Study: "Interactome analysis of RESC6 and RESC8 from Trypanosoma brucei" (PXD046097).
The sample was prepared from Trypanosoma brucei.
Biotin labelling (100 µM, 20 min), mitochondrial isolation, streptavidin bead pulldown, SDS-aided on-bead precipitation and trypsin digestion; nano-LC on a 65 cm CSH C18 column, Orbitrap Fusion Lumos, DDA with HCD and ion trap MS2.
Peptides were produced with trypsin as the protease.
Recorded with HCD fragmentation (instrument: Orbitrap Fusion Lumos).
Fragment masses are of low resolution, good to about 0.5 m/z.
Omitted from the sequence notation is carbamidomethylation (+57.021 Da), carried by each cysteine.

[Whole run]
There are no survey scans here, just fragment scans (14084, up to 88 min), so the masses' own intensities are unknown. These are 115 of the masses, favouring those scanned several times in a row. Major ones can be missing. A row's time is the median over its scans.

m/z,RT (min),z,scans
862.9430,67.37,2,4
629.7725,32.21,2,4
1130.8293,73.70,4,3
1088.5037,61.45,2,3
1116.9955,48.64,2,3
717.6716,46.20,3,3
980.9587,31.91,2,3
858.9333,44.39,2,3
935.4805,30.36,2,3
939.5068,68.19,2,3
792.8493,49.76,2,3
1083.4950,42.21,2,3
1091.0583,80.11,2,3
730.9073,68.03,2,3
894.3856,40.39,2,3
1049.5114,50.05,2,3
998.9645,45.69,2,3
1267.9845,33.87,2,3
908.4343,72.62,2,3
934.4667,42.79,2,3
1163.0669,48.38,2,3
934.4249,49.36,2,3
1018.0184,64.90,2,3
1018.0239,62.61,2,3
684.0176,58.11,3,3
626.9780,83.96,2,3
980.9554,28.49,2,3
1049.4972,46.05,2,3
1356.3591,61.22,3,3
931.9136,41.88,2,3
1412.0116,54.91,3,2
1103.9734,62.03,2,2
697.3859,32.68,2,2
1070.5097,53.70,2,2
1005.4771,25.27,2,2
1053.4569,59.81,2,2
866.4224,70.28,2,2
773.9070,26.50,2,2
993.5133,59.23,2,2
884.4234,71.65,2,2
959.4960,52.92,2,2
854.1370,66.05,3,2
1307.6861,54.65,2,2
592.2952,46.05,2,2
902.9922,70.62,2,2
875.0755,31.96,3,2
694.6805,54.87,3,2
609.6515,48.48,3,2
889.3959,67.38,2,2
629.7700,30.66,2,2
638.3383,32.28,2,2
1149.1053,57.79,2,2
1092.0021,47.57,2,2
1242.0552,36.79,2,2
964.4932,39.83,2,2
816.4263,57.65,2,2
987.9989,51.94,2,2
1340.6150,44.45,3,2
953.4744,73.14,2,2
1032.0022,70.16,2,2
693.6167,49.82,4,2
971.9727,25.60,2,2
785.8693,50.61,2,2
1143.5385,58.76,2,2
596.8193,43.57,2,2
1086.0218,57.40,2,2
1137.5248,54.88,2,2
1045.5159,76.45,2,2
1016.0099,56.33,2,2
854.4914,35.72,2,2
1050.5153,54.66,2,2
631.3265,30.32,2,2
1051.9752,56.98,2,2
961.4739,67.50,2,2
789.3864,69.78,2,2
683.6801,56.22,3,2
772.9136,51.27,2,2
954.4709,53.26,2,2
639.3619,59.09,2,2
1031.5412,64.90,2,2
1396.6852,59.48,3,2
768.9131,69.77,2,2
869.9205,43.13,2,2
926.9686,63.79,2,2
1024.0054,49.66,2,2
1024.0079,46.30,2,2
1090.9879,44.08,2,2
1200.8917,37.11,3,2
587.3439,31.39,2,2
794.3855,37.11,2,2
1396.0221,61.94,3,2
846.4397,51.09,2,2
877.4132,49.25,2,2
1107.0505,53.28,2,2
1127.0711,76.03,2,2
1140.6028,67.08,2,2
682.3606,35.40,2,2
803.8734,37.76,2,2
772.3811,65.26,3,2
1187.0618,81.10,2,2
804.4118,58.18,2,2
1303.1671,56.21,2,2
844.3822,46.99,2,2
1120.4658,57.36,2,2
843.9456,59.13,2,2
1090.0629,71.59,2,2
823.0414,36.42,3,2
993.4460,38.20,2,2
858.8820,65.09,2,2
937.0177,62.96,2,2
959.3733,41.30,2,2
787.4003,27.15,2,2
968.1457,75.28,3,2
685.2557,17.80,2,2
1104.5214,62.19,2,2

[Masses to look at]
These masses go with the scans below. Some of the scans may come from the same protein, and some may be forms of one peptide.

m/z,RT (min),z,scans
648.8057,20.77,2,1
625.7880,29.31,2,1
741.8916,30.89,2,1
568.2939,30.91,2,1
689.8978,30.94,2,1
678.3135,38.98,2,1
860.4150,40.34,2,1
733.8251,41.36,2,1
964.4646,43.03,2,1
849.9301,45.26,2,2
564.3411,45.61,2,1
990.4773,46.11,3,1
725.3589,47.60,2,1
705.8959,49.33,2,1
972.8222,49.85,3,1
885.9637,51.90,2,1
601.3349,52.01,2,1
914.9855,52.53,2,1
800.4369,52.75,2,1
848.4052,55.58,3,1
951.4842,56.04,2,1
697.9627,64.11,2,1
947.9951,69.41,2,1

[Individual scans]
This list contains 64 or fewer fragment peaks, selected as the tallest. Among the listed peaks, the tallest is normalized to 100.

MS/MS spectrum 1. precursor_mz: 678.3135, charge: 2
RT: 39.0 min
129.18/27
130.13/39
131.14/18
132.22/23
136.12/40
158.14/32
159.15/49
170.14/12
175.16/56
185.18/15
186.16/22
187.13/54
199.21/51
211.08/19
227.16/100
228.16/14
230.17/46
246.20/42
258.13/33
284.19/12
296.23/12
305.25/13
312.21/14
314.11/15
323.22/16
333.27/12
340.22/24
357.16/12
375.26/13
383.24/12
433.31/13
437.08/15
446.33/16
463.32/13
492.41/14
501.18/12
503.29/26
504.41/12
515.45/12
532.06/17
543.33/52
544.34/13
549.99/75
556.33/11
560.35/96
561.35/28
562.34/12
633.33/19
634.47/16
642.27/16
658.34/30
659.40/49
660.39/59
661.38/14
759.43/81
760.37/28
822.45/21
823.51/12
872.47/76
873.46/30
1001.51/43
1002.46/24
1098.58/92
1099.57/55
Best match: AWPEITDCAHR
Estimated confidence: secure
Annotation: y9 = 1098.58 | y6 = 759.43 | y7 = 872.47 | y9(2+) = 549.99 | y1 = 175.16 | y9 iso1 = 1099.57 | y4 = 543.33 | Imm-W = 159.15 | a2 = 230.17 | y8 = 1001.51 | b2 = 258.13 | y5 = 658.34 | y7 iso1 = 873.46 | y6 iso1 = 760.37 | y8 iso1 = 1002.46 | y2 = 312.21 | y4 iso1 = 544.34 | y3 = 383.24

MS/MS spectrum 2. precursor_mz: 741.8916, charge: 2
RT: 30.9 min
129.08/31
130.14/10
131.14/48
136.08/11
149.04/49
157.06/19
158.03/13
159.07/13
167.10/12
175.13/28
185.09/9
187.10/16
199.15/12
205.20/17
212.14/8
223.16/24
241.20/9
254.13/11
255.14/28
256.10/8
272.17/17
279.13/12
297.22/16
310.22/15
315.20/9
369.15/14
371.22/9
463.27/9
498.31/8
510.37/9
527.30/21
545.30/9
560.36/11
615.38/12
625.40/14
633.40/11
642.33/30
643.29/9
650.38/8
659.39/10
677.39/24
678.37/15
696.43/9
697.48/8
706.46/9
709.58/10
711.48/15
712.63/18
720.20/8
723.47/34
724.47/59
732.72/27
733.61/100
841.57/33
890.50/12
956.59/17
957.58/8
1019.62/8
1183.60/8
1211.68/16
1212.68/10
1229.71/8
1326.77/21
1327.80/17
Best match: RPTGDDLIAASNPR
Estimated confidence: secure
Annotation: y8 = 841.57 | a1 = 129.08 | b6 = 642.33 | y1 = 175.13 | b5 = 527.30 | y13 = 1326.77 | y9 = 956.59 | y2 = 272.17 | y13 iso1 = 1327.80 | b12 = 1211.68 | y7-NH3 = 711.48 | b6-NH3 = 625.40 | y6 = 615.38 | b2 = 254.13 | b6 iso1 = 643.29 | b5-NH3 = 510.37 | y12 = 1229.71 | y9 iso1 = 957.58

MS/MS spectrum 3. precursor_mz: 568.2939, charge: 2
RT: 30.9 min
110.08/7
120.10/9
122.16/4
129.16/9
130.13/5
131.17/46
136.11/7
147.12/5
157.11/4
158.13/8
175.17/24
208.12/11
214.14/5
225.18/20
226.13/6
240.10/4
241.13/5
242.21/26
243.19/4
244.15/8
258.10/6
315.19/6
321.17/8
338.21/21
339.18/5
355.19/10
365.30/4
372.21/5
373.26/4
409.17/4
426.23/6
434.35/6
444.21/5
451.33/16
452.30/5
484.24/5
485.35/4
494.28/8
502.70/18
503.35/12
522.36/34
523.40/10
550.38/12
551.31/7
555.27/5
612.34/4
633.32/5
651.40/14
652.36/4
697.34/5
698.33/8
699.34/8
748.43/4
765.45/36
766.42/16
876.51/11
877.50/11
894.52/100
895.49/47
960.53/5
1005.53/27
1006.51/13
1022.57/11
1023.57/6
Best match: LQENEALYR
Estimated confidence: secure
Annotation: y7 = 894.52 | y7 iso1 = 895.49 | y6 = 765.45 | y4 = 522.36 | y8-NH3 = 1005.53 | b2 = 242.21 | y1 = 175.17 | y2 = 338.21 | b2-NH3 = 225.18 | y3 = 451.33 | y6 iso1 = 766.42 | y5 = 651.40 | y8-NH3 iso1 = 1006.51 | y7-H2O = 876.51 | y8 = 1022.57 | y4 iso1 = 523.40 | y1-NH3 = 158.13 | y2-NH3 = 321.17 | Imm-Y = 136.11 | y3-NH3 = 434.35 | y8 iso1 = 1023.57 | y3 iso1 = 452.30 | a2 = 214.14 | y5-H2O = 633.32 | y1-H2O = 157.11 | y5 iso1 = 652.36 | y6-NH3 = 748.43

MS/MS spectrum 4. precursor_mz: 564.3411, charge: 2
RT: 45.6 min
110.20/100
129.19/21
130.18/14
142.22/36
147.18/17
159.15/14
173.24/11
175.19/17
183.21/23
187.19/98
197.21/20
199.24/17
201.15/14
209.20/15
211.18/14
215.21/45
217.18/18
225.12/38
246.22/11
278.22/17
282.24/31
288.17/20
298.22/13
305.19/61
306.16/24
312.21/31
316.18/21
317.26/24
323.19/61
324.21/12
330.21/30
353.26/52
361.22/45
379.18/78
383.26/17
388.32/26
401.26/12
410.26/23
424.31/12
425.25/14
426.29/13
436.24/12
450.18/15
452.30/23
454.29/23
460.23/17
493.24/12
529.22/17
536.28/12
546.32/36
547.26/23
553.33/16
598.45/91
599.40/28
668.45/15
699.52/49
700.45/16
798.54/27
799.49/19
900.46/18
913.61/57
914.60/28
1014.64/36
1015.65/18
Best match: ITDVTPLAAVK
Estimated confidence: secure
Annotation: a2 = 187.19 | y6 = 598.45 | y9 = 913.61 | y7 = 699.52 | b2 = 215.21 | y10 = 1014.64 | b3-H2O = 312.21 | b3 = 330.21 | y9 iso1 = 914.60 | y6 iso1 = 599.40 | y8 = 798.54 | y4 = 388.32 | y3 = 317.26 | y1-H2O = 129.19 | b2-H2O = 197.21 | y10 iso1 = 1015.65 | y1 = 147.18 | y7 iso1 = 700.45 | a4 = 401.26 | y2 = 246.22

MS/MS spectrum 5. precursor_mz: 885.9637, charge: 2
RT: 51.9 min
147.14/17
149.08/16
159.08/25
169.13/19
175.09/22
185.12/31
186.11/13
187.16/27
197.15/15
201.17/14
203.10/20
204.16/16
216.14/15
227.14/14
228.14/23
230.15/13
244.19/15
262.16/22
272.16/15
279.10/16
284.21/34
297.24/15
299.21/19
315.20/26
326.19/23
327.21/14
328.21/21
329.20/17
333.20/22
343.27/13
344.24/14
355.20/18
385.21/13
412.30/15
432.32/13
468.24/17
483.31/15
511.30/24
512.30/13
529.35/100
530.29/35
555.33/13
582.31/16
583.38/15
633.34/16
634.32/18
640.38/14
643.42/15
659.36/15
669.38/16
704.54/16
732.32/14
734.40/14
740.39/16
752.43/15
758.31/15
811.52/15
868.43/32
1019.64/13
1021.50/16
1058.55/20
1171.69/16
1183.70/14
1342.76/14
Best match: TTVLNALGEDEVPVEGK
Estimated confidence: secure
Annotation: y5 or b5 = 529.35 | b3-H2O = 284.21 | b2-H2O = 185.12 | y2-NH3 = 187.16 | y3-H2O = 315.20 | b5-H2O or y5-H2O = 511.30 | y3 = 333.20 | a2 = 175.09 | b2 = 203.10 | y10 = 1058.55 | y1 = 147.14 | b6-H2O = 582.31 | y11 = 1171.69 | y2 = 204.16 | y7-NH3 = 740.39 | b8-H2O = 752.43 | y4 = 432.32

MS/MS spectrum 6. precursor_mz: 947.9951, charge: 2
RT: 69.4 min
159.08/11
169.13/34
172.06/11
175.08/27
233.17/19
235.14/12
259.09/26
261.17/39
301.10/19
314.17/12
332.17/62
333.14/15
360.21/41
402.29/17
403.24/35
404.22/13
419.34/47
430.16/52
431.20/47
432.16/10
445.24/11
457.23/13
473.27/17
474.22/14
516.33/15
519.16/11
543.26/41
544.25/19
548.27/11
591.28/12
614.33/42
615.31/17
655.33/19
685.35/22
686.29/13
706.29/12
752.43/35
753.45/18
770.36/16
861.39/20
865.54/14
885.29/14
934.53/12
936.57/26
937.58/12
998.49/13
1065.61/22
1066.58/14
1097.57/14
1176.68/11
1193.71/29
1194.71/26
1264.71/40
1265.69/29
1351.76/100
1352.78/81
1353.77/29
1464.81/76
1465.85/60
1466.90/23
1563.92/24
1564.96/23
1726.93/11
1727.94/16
Best match: APYVLSAQEALGFEPFR
Estimated confidence: secure
Annotation: y12 = 1351.76 | y12 iso1 = 1352.78 | y13 = 1464.81 | b3 = 332.17 | y13 iso1 = 1465.85 | y3 = 419.34 | y11 = 1264.71 | a4 = 403.24 | y6 = 752.43 | b2 = 169.13 | y10 = 1193.71 | y11 iso1 = 1265.69 | y1 = 175.08 | y10 iso1 = 1194.71 | y8 = 936.57 | y14 = 1563.92 | y14 iso1 = 1564.96 | y9 = 1065.61 | y6 iso1 = 753.45 | y3-NH3 = 402.29 | a5 = 516.33 | y7 = 865.54 | y9 iso1 = 1066.58 | y8 iso1 = 937.58 | b3-H2O = 314.17 | y15 = 1726.93 | y10-NH3 = 1176.68 | y4 = 548.27

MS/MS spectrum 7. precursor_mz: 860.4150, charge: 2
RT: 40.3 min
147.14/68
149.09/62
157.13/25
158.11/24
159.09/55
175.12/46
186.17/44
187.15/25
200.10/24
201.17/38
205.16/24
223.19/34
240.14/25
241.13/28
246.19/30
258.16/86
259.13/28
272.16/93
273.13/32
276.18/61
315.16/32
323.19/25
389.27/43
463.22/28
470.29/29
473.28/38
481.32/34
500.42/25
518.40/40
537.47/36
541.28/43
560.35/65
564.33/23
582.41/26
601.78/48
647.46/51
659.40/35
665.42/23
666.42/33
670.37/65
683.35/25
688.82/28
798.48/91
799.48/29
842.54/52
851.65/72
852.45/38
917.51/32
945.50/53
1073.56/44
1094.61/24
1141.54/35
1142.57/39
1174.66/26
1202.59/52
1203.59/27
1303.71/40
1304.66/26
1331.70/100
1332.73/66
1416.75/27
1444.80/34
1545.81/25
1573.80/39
Best match: KEEEMYMYARLTR
Estimated confidence: probable
Annotation: b10 = 1331.70 | b2 = 258.16 | p-H2O(2+) = 851.65 | b10 iso1 = 1332.73 | y2 = 276.18 | y1 = 175.12 | y8 = 1073.56 | y3 = 389.27 | y8(2+) = 537.47 | b11 = 1444.80 | b10(2+) = 666.42 | b2-NH3 = 241.13 | a11 = 1416.75 | b12 = 1545.81 | b2-H2O = 240.14 | y1-H2O = 157.13

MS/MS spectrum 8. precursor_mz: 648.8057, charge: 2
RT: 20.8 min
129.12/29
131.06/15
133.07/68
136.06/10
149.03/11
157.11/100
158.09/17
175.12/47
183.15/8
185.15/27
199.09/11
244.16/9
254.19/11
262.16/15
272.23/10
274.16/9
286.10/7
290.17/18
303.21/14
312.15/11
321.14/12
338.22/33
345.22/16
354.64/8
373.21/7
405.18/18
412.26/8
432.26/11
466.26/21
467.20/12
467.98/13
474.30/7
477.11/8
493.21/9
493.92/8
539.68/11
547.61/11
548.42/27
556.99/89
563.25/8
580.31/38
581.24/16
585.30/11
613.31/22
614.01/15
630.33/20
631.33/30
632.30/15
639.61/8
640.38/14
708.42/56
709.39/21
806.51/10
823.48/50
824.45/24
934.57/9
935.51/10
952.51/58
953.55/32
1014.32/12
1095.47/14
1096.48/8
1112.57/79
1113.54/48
Best match: ALCEDKNYQR
Estimated confidence: secure
Annotation: a2 or y1-H2O = 157.11 | y8(2+) = 556.99 | y8 = 1112.57 | y7 = 952.51 | y5 = 708.42 | y6 = 823.48 | y8 iso1 = 1113.54 | y1 = 175.12 | y4 = 580.31 | y7 iso1 = 953.55 | b2 = 185.15 | y6 iso1 = 824.45 | y9(2+) = 613.31 | y3 = 466.26 | y5 iso1 = 709.39 | b3 = 345.22 | y4 iso1 = 581.24 | y8-NH3 = 1095.47 | y2 = 303.21 | y7-NH3 = 935.51 | Imm-Y = 136.06 | y5(2+) = 354.64 | y8-NH3 iso1 = 1096.48 | y6(2+) = 412.26 | y4-NH3 = 563.25 | y7(2+) = 477.11 | b4 = 474.30 | y2-NH3 = 286.10

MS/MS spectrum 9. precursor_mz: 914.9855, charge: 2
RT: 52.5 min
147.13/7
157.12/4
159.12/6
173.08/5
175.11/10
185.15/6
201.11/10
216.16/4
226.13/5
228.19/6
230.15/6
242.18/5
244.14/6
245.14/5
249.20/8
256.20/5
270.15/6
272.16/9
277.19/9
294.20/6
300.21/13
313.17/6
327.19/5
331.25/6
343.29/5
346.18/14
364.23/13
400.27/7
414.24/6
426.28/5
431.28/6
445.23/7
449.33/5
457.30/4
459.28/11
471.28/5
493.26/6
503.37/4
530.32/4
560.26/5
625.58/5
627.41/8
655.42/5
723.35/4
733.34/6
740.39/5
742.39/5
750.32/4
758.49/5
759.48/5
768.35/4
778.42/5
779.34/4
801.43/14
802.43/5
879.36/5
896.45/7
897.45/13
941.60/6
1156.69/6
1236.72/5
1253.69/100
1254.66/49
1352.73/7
Best match: YLSLVPSGALQNGEGAPR
Estimated confidence: secure
Annotation: y13 = 1253.69 | y13 iso1 = 1254.66 | b3-H2O = 346.18 | b3 = 364.23 | b4-H2O = 459.28 | y1 = 175.11 | b2 = 277.19 | y2 = 272.16 | y13(2+) = 627.41 | a2 = 249.20 | y4 = 400.27 | y14 = 1352.73 | y12 = 1156.69 | y9 = 941.60 | a4 = 449.33 | y3 = 343.29 | b6-H2O = 655.42 | b7-H2O = 742.39 | y9(2+) = 471.28 | y13-NH3 = 1236.72 | y1-H2O = 157.12

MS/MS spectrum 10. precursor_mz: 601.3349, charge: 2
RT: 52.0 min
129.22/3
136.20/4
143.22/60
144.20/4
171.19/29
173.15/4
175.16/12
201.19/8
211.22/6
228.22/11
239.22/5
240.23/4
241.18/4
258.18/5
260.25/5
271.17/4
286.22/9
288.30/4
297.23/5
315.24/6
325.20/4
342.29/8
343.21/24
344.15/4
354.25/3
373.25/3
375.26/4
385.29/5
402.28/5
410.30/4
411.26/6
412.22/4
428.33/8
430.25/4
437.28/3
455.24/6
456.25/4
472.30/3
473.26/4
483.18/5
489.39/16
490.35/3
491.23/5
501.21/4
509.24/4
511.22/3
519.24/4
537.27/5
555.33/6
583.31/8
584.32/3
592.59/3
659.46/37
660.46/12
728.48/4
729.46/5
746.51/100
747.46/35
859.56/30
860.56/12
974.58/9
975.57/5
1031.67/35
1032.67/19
Best match: GLGDISGLSNLR
Estimated confidence: secure
Annotation: y7 = 746.51 | a2 = 143.22 | y6 = 659.46 | y7 iso1 = 747.46 | y10 = 1031.67 | y8 = 859.56 | b2 = 171.19 | b4 = 343.21 | y10 iso1 = 1032.67 | y4 = 489.39 | y6 iso1 = 660.46 | y8 iso1 = 860.56 | y1 = 175.16 | b3 = 228.22 | y9 = 974.58 | a5 = 428.33 | a4 = 315.24 | y3-NH3 = 385.29 | y7-NH3 = 729.46 | y3 = 402.28 | y9 iso1 = 975.57 | y2-NH3 = 271.17 | y7-H2O = 728.48 | b4-H2O = 325.20 | y2 = 288.30 | y4 iso1 = 490.35 | y4-NH3 = 472.30

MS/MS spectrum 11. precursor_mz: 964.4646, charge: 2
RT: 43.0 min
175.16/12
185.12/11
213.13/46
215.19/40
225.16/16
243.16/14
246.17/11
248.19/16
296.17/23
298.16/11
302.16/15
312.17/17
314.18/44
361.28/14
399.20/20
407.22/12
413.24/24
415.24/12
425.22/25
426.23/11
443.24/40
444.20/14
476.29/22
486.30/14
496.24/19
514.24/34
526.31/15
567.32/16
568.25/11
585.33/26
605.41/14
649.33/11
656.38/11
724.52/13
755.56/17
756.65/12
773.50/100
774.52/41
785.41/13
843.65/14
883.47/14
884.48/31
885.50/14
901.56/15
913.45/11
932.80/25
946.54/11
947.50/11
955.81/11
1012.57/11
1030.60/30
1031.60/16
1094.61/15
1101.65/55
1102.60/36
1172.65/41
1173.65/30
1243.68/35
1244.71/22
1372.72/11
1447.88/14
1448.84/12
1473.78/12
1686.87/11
Best match: EIPDTEAAAEQPAEDLTK
Estimated confidence: secure
Annotation: y7 = 773.50 | y10 = 1101.65 | y11 = 1172.65 | y7 iso1 = 774.52 | a2 = 215.19 | y10 iso1 = 1102.60 | y12 = 1243.68 | y8-NH3 = 884.48 | y9 = 1030.60 | y11 iso1 = 1173.65 | y4 = 476.29 | y12 iso1 = 1244.71 | y7-H2O = 755.56 | a3 = 312.17 | b2-H2O = 225.16 | y2 = 248.19 | y9 iso1 = 1031.60 | y8 = 901.56 | y3 = 361.28 | y5 = 605.41 | y8-NH3 iso1 = 885.50 | b2 = 243.16 | y8-H2O = 883.47 | y16(2+) = 843.65 | y14 = 1473.78 | y9-H2O = 1012.57 | y13 = 1372.72 | p-H2O(2+) = 955.81

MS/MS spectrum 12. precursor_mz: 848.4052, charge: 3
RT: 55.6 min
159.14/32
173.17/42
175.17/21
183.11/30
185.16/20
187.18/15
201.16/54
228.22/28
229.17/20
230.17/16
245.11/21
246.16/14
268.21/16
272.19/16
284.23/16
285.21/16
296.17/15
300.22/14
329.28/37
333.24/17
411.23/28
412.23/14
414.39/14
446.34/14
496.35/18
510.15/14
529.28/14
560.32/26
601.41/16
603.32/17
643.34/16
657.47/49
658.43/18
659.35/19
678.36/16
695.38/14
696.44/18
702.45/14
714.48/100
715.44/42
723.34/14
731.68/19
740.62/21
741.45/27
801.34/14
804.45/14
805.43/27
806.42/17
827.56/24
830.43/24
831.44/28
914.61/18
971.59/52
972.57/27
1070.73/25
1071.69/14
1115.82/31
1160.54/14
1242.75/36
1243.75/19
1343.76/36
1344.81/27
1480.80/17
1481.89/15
Best match: EAIDEDGWFHTGDVGSIGPNGTLR
Estimated confidence: secure
Annotation: y7 = 714.48 | b2 = 201.16 | y10 = 971.59 | y6 = 657.47 | a2 = 173.17 | y7 iso1 = 715.44 | y6(2+) = 329.28 | y13 = 1242.75 | y14 = 1343.76 | Imm-W = 159.14 | y21(2+) = 1115.82 | b2-H2O = 183.11 | b4-H2O = 411.23 | y14 iso1 = 1344.81 | y10 iso1 = 972.57 | y16-H2O(2+) or y23(3+) = 805.43 | y5 = 560.32 | y11 = 1070.73 | y8 = 827.56 | y1 = 175.17 | y13 iso1 = 1243.75 | y7-H2O = 696.44 | y6 iso1 = 658.43 | y9 = 914.61 | y15 = 1480.80 | b3-H2O = 296.17 | y15 iso1 = 1481.89 | y4 = 446.34 | y11 iso1 = 1071.69 | y8(2+) = 414.39

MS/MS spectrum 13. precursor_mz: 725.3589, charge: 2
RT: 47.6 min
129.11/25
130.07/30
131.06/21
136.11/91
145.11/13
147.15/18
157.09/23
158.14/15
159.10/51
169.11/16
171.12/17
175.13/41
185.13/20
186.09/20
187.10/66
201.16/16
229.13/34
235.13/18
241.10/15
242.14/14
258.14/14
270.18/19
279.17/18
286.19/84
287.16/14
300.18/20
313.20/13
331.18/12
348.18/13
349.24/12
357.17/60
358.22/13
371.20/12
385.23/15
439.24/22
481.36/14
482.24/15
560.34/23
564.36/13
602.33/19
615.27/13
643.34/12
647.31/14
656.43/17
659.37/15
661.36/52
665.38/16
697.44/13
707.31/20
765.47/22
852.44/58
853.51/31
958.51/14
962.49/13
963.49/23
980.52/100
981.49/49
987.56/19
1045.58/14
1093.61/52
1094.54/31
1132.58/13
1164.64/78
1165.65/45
Best match: DAVAIQSYYTYR
Estimated confidence: secure
Annotation: y7 = 980.52 | Imm-Y = 136.11 | b3 = 286.19 | y9 = 1164.64 | b2 = 187.10 | b4 = 357.17 | y6 = 852.44 | y8 = 1093.61 | a2 = 159.10 | y7 iso1 = 981.49 | y9 iso1 = 1165.65 | y1 = 175.13 | y8 iso1 = 1094.54 | y6 iso1 = 853.51 | y1-H2O = 157.09 | y7-NH3 = 963.49 | y3 = 439.24 | y5 = 765.47 | y4 = 602.33 | b2-H2O = 169.11 | a3 = 258.14 | y7-H2O = 962.49 | b4 iso1 = 358.22

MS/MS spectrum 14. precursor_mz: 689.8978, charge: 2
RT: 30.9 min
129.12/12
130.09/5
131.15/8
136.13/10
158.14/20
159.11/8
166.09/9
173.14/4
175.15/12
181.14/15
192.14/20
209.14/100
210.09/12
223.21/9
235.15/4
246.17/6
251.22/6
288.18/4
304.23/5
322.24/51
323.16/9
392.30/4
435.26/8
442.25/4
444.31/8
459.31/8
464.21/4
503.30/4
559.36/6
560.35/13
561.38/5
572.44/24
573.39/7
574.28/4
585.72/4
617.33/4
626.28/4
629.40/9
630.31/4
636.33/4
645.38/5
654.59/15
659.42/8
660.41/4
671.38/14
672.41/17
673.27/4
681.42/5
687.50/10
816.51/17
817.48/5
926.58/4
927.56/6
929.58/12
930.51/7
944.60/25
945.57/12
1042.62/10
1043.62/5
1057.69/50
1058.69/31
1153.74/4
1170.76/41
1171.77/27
Best match: AHILQEDIGVRK
Estimated confidence: secure
Annotation: b2 = 209.14 | b3 = 322.24 | y9 = 1057.69 | y10 = 1170.76 | y9 iso1 = 1058.69 | y10 iso1 = 1171.77 | y8 = 944.60 | y5 = 572.44 | b2-NH3 = 192.14 | y7 = 816.51 | a2 = 181.14 | y11(2+) = 654.59 | y8 iso1 = 945.57 | y1-H2O = 129.12 | y6 = 687.50 | y4 = 459.31 | b4 = 435.26 | y5 iso1 = 573.39 | y8-NH3 = 927.56 | y7 iso1 = 817.48 | b3-H2O = 304.23 | y10-NH3 = 1153.74 | y4-NH3 = 442.25 | y8-H2O = 926.58

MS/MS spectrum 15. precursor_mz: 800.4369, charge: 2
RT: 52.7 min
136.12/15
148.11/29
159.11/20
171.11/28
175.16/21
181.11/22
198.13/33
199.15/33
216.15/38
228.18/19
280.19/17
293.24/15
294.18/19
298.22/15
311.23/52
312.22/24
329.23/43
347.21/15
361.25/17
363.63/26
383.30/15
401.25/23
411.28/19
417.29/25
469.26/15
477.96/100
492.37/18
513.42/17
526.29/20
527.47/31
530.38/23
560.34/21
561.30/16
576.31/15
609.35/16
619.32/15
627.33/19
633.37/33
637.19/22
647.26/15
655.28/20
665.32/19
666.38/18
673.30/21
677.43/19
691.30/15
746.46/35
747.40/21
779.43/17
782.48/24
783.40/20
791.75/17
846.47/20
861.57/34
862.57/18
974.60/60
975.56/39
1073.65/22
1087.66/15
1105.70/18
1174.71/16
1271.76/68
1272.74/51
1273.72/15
Best match: QSLPTVIDLGTQAEK
Estimated confidence: secure
Annotation: y12 = 1271.76 | y9 = 974.60 | b3-H2O = 311.23 | y12 iso1 = 1272.74 | b3 = 329.23 | y9 iso1 = 975.56 | b2 = 216.15 | y7 = 746.46 | y8 = 861.57 | y6 = 633.37 | b2-NH3 = 199.15 | b2-H2O = 198.13 | b5 = 527.47 | y10 = 1073.65 | y7 iso1 = 747.40 | y8 iso1 = 862.57 | p-H2O(2+) = 791.75 | b6-NH3 = 609.35 | y11 = 1174.71 | y5 = 576.31 | y3 = 347.21

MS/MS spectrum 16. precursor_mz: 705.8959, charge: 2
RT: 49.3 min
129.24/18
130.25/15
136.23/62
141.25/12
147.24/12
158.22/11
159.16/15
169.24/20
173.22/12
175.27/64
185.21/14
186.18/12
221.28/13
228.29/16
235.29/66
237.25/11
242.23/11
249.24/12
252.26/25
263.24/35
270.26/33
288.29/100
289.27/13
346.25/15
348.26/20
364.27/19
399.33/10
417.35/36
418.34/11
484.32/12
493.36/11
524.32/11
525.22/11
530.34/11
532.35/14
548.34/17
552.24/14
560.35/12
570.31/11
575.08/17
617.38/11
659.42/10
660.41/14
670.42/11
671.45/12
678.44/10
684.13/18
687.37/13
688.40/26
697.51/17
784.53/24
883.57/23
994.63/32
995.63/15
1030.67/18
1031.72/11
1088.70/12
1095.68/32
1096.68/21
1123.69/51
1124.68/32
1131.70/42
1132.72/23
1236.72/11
Best match: YVTFVLRDEIR
Estimated confidence: secure
Annotation: y2 = 288.29 | a2 = 235.29 | y1 = 175.27 | b9 = 1123.69 | y9-NH3 = 1131.70 | y3 = 417.35 | b2 = 263.24 | y2-H2O = 270.26 | b8 = 994.63 | b9 iso1 = 1124.68 | y5 = 688.40 | y6-NH3 = 784.53 | y7-NH3 = 883.57 | y9-NH3 iso1 = 1132.72 | b3 = 364.27 | y8-NH3 = 1030.67 | y9(2+) = 575.08 | b8 iso1 = 995.63 | b3-H2O = 346.25 | y4 = 532.35 | y5-NH3 = 671.45 | b4-H2O = 493.36 | y1-NH3 = 158.22 | y5-H2O = 670.42 | b10 = 1236.72 | y3 iso1 = 418.34 | y8-NH3 iso1 = 1031.72 | y3-H2O = 399.33

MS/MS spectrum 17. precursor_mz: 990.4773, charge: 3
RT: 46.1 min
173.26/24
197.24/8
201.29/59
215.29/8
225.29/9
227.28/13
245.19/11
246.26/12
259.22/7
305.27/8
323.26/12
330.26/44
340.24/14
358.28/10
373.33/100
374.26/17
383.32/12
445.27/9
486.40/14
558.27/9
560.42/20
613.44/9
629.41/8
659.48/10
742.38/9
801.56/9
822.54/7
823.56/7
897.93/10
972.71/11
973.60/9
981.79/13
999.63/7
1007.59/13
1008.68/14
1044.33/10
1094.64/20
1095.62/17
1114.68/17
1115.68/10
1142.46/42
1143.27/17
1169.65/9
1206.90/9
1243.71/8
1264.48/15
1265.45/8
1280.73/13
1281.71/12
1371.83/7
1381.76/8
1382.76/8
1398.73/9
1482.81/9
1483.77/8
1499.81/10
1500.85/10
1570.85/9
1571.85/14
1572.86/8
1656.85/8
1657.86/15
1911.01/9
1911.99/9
Best match: AEELDEPVADTEVAEKEPTDSEVIPEK
Estimated confidence: secure
Annotation: y3 = 373.33 | b2 = 201.29 | b3 = 330.26 | y21(2+) = 1142.46 | a2 = 173.26 | y10 = 1114.68 | y3 iso1 = 374.26 | y23(2+) = 1264.48 | y4 = 486.40 | y18(2+) = 1008.68 | y14 = 1571.85 | y19(2+) = 1044.33 | y10 iso1 = 1115.68 | y13 = 1500.85 | y13-H2O = 1482.81 | y7 = 801.56 | b5 = 558.27 | b13 = 1398.73 | y22(2+) = 1206.90 | y13-H2O iso1 = 1483.77 | y14 iso1 = 1572.86 | y11 = 1243.71 | y2-NH3 = 259.22 | y12 = 1371.83

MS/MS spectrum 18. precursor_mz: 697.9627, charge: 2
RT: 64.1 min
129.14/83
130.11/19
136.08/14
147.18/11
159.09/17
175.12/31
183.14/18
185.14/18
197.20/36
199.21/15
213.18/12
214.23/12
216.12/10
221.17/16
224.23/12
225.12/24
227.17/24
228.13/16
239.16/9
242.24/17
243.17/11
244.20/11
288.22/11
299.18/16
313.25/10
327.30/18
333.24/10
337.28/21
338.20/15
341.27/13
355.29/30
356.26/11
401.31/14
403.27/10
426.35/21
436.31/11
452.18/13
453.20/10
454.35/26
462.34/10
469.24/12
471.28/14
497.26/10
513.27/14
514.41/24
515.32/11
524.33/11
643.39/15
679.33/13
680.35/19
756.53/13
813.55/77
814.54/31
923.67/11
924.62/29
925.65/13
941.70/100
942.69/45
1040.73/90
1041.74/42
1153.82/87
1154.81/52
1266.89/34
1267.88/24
Best match: KLLVQGLEIILR
Estimated confidence: secure
Annotation: y8 = 941.70 | y9 = 1040.73 | y10 = 1153.82 | y7 = 813.55 | y10 iso1 = 1154.81 | y8 iso1 = 942.69 | y9 iso1 = 1041.74 | y11 = 1266.89 | y1 = 175.12 | y7 iso1 = 814.54 | b3 = 355.29 | y8-NH3 = 924.62 | b4 = 454.35 | y4 = 514.41 | y11 iso1 = 1267.88 | b2-NH3 = 225.12 | a4 = 426.35 | b3-H2O = 337.28 | a3 = 327.30 | b2 = 242.24 | y5 = 643.39 | y3 = 401.31 | y8(2+) = 471.28 | y6 = 756.53 | y8-NH3 iso1 = 925.65 | b2-H2O = 224.23 | y2 = 288.22 | b4-H2O = 436.31 | y4 iso1 = 515.32

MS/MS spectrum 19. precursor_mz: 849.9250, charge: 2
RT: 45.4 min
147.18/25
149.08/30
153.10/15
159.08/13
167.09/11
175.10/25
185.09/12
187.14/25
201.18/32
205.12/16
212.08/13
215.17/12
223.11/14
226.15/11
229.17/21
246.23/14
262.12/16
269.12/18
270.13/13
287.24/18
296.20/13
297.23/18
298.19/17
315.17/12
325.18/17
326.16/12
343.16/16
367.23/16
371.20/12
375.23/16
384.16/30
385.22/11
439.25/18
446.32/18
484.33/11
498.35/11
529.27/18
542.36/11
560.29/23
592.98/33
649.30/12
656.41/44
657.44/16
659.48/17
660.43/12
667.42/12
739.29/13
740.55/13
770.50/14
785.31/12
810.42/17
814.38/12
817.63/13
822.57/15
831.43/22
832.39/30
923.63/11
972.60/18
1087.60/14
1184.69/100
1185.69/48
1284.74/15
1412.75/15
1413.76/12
Best match: ATNPMPDTTNPIAIDK
Estimated confidence: secure
Annotation: y11 = 1184.69 | y11 iso1 = 1185.69 | y6 = 656.41 | y11(2+) = 592.98 | b4 = 384.16 | y1 = 147.18 | y9 = 972.60 | y4 = 446.32 | b3-H2O = 269.12 | b3 = 287.24 | b8-H2O = 810.42 | b4-NH3 = 367.23 | y2 = 262.12 | y3 = 375.23 | y6 iso1 = 657.44 | y13 = 1412.75 | y7 = 770.50 | y10 = 1087.60 | y13 iso1 = 1413.76 | y15(2+) = 814.38 | b4 iso1 = 385.22 | b5-NH3 = 498.35 | y5-NH3 = 542.36

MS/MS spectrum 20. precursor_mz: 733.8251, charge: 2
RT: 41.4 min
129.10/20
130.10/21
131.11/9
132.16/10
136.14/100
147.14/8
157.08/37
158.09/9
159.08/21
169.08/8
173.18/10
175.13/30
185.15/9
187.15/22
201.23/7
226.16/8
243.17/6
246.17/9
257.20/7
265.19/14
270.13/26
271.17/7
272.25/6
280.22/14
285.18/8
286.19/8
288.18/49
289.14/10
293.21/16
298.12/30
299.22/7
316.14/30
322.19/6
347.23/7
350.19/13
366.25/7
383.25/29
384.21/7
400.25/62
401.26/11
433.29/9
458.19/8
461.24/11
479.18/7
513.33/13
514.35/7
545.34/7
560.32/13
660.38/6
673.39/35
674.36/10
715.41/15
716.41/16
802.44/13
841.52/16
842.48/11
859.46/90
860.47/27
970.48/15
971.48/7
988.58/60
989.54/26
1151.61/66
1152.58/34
Best match: EWYEGECLPQR
Estimated confidence: secure
Annotation: Imm-Y = 136.14 | y7 = 859.46 | y9 = 1151.61 | y3 = 400.25 | y8 = 988.58 | a2 = 288.18 | y1-H2O = 157.08 | y5 = 673.39 | y9 iso1 = 1152.58 | b2 = 316.14 | y1 = 175.13 | b2-H2O = 298.12 | y3-NH3 = 383.25 | y7 iso1 = 860.47 | y8 iso1 = 989.54 | Imm-W = 159.08 | y7-H2O = 841.52 | y8-H2O = 970.48 | y4 = 513.33 | y6 = 802.44 | y3 iso1 = 401.26 | b3-H2O = 461.24 | y7-H2O iso1 = 842.48 | y5 iso1 = 674.36 | y2-H2O = 285.18 | b3 = 479.18 | y3-NH3 iso1 = 384.21 | y10-H2O(2+) = 660.38

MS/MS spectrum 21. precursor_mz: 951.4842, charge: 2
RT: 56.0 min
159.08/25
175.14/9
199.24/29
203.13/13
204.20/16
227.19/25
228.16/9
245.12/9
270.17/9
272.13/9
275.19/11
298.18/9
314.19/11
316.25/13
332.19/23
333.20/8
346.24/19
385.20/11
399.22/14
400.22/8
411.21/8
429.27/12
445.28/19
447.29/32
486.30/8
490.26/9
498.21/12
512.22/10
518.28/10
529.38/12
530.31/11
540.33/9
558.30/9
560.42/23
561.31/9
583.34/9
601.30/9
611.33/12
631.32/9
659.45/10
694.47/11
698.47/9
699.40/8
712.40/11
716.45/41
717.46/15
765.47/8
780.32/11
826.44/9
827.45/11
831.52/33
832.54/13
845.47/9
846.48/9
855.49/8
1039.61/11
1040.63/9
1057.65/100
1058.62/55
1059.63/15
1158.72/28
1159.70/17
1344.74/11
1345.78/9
Best match: LLSDEWTPEN(+0.98)GVLTAAGK
Estimated confidence: secure
Annotation: y11 = 1057.65 | y11 iso1 = 1058.62 | y8 = 716.45 | y9 = 831.52 | y5 = 447.29 | a2 = 199.24 | y12 = 1158.72 | b2 = 227.19 | Imm-W = 159.08 | y6 = 560.42 | y4 = 346.24 | y12 iso1 = 1159.70 | y2 = 204.20 | y8 iso1 = 717.46 | y9 iso1 = 832.54 | y11(2+) = 529.38 | b4 = 429.27 | y11-H2O = 1039.61 | y3 = 275.19 | b3 = 314.19 | b7-H2O = 827.45 | y13 = 1344.74 | y7 = 659.45 | y8-H2O = 698.47 | b7 = 845.47 | y13 iso1 = 1345.78 | y11-H2O iso1 = 1040.63 | b5 = 558.30 | y6 iso1 = 561.31 | b5-H2O = 540.33 | b4-H2O = 411.21

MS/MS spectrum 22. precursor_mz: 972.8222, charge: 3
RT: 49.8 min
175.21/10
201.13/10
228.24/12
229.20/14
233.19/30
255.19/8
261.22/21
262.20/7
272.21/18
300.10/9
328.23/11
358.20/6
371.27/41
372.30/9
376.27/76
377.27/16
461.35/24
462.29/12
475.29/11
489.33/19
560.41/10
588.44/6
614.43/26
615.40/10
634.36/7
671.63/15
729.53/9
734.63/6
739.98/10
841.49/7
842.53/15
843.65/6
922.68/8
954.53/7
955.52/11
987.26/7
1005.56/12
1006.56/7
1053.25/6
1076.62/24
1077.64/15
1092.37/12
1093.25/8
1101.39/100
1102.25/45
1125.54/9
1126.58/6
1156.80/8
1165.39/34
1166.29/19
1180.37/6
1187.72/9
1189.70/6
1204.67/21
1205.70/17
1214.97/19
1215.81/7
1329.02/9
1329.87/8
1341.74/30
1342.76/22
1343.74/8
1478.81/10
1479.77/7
Best match: FIDIVKPMEYTTHHQAYLDQDVPR
Estimated confidence: secure
Annotation: y18(2+) = 1101.39 | b3 = 376.27 | y3 = 371.27 | y19(2+) = 1165.39 | y11 = 1341.74 | a2 = 233.19 | y5 = 614.43 | y9 = 1076.62 | a4 = 461.35 | y11 iso1 = 1342.76 | y10 = 1204.67 | b2 = 261.22 | y20(2+) = 1214.97 | b4 = 489.33 | y2 = 272.21 | y10 iso1 = 1205.70 | b3 iso1 = 377.27 | y7 = 842.53 | y11(2+) = 671.63 | y9 iso1 = 1077.64 | y8 = 1005.56 | a5 = 560.41 | y5 iso1 = 615.40 | y12 = 1478.81 | y1 = 175.21 | y12(2+) = 739.98 | y3 iso1 = 372.30 | y22(2+) = 1329.02 | y10-NH3 = 1187.72 | y6 = 729.53 | y15(2+) = 922.68 | y2-NH3 = 255.19 | y8 iso1 = 1006.56 | y16(2+) = 987.26 | y12 iso1 = 1479.77 | b3-H2O = 358.20 | y18(3+) = 734.63 | y7 iso1 = 843.65 | b5 = 588.44

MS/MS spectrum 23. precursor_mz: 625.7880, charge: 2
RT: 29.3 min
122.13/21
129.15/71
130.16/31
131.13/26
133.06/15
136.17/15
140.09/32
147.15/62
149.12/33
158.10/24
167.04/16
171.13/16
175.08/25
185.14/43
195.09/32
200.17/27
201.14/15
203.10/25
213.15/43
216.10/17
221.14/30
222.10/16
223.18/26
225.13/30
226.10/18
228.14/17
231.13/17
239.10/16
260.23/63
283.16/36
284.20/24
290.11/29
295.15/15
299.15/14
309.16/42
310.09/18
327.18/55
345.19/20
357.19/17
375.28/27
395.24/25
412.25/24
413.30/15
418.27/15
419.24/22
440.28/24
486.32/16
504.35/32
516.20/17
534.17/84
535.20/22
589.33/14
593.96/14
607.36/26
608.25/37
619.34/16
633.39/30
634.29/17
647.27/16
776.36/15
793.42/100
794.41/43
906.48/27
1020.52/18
Best match: ETNICEEDIK
Estimated confidence: secure
Annotation: y6 = 793.42 | y1-H2O = 129.15 | y2 = 260.23 | y1 = 147.15 | b3-H2O = 327.18 | b2-H2O = 213.15 | y6 iso1 = 794.41 | y4 = 504.35 | y5 = 633.39 | y7 = 906.48 | y3 = 375.28 | a2 = 203.10 | b4-H2O = 440.28 | b3 = 345.19 | y8 = 1020.52 | b2 = 231.13 | y4-H2O = 486.32 | y6-NH3 = 776.36

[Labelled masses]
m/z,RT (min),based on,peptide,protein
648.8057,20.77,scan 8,ALCEDKNYQR,Tb07.43M14.360
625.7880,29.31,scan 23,ETNICEEDIK,Tb07.43M14.360
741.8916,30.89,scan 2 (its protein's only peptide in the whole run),RPTGDDLIAASNPR,"Peroxisome assembly protein, putative (Q387S9) (rests on one peptide)"
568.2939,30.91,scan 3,LQENEALYR,Tb03.5L5.480
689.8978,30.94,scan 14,AHILQEDIGVRK,Tb03.5L5.480
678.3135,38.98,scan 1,AWPEITDCAHR,Tb03.5L5.480
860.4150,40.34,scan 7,KEEEMYMYARLTR,Tb03.5L5.480
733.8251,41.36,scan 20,EWYEGECLPQR,Fatty acyl CoA synthetase 4 (Q38FB7)
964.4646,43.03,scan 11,EIPDTEAAAEQPAEDLTK,Tb03.5L5.480
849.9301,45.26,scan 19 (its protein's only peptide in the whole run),ATNPMPDTTNPIAIDK,Uncharacterized protein (Q385B6) (rests on one peptide)
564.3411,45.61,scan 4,ITDVTPLAAVK,Tb07.43M14.360
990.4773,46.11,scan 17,AEELDEPVADTEVAEKEPTDSEVIPEK,Tb03.5L5.480
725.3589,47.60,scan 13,DAVAIQSYYTYR,Tb03.5L5.480
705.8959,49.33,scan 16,YVTFVLRDEIR,Tb03.5L5.480
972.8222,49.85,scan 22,FIDIVKPMEYTTHHQAYLDQDVPR,Tb03.5L5.480
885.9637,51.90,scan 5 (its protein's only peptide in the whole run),TTVLNALGEDEVPVEGK,Tb06.4F7.880 (rests on one peptide)
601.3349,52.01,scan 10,GLGDISGLSNLR,Tb07.43M14.360
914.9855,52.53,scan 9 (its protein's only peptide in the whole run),YLSLVPSGALQNGEGAPR,Tb03.48O8.510 (rests on one peptide)
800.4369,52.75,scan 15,QSLPTVIDLGTQAEK,Adenylate kinase (Q386G1)
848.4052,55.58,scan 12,EAIDEDGWFHTGDVGSIGPNGTLR,Fatty acyl CoA synthetase 4 (Q38FB7)
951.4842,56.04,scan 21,LLSDEWTPEN(+0.98)GVLTAAGK,Fatty acyl CoA synthetase 4 (Q38FB7)
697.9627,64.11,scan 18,KLLVQGLEIILR,Tb03.5L5.480
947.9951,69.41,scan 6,APYVLSAQEALGFEPFR,Tb03.48K5.800

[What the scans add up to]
- Scans 1, 3, 7, 11, 13, 14, 16, 17, 18 and 22: 10 peptides of Paraflagellar rod protein (Tb03.5L5.480, Q580U4). These scans cover residues 140-150, 201-209, 435-457, 707-719, 803-813, 886-897, 1030-1053 and 1258-1302 of its 2128 residues.
- Scans 4, 8, 10 and 23: 4 peptides of Leucine-rich repeat protein (LRRP), putative (Tb07.43M14.360, Q57V18). These scans cover residues 60-69, 434-445, 479-489 and 521-530 of its 543 residues.
- Scans 12, 20 and 21: 3 peptides of Fatty acyl CoA synthetase 4 (Tb09.160.2840, Q38FB7). These scans cover residues 64-74, 531-554 and 663-680 of its 702 residues.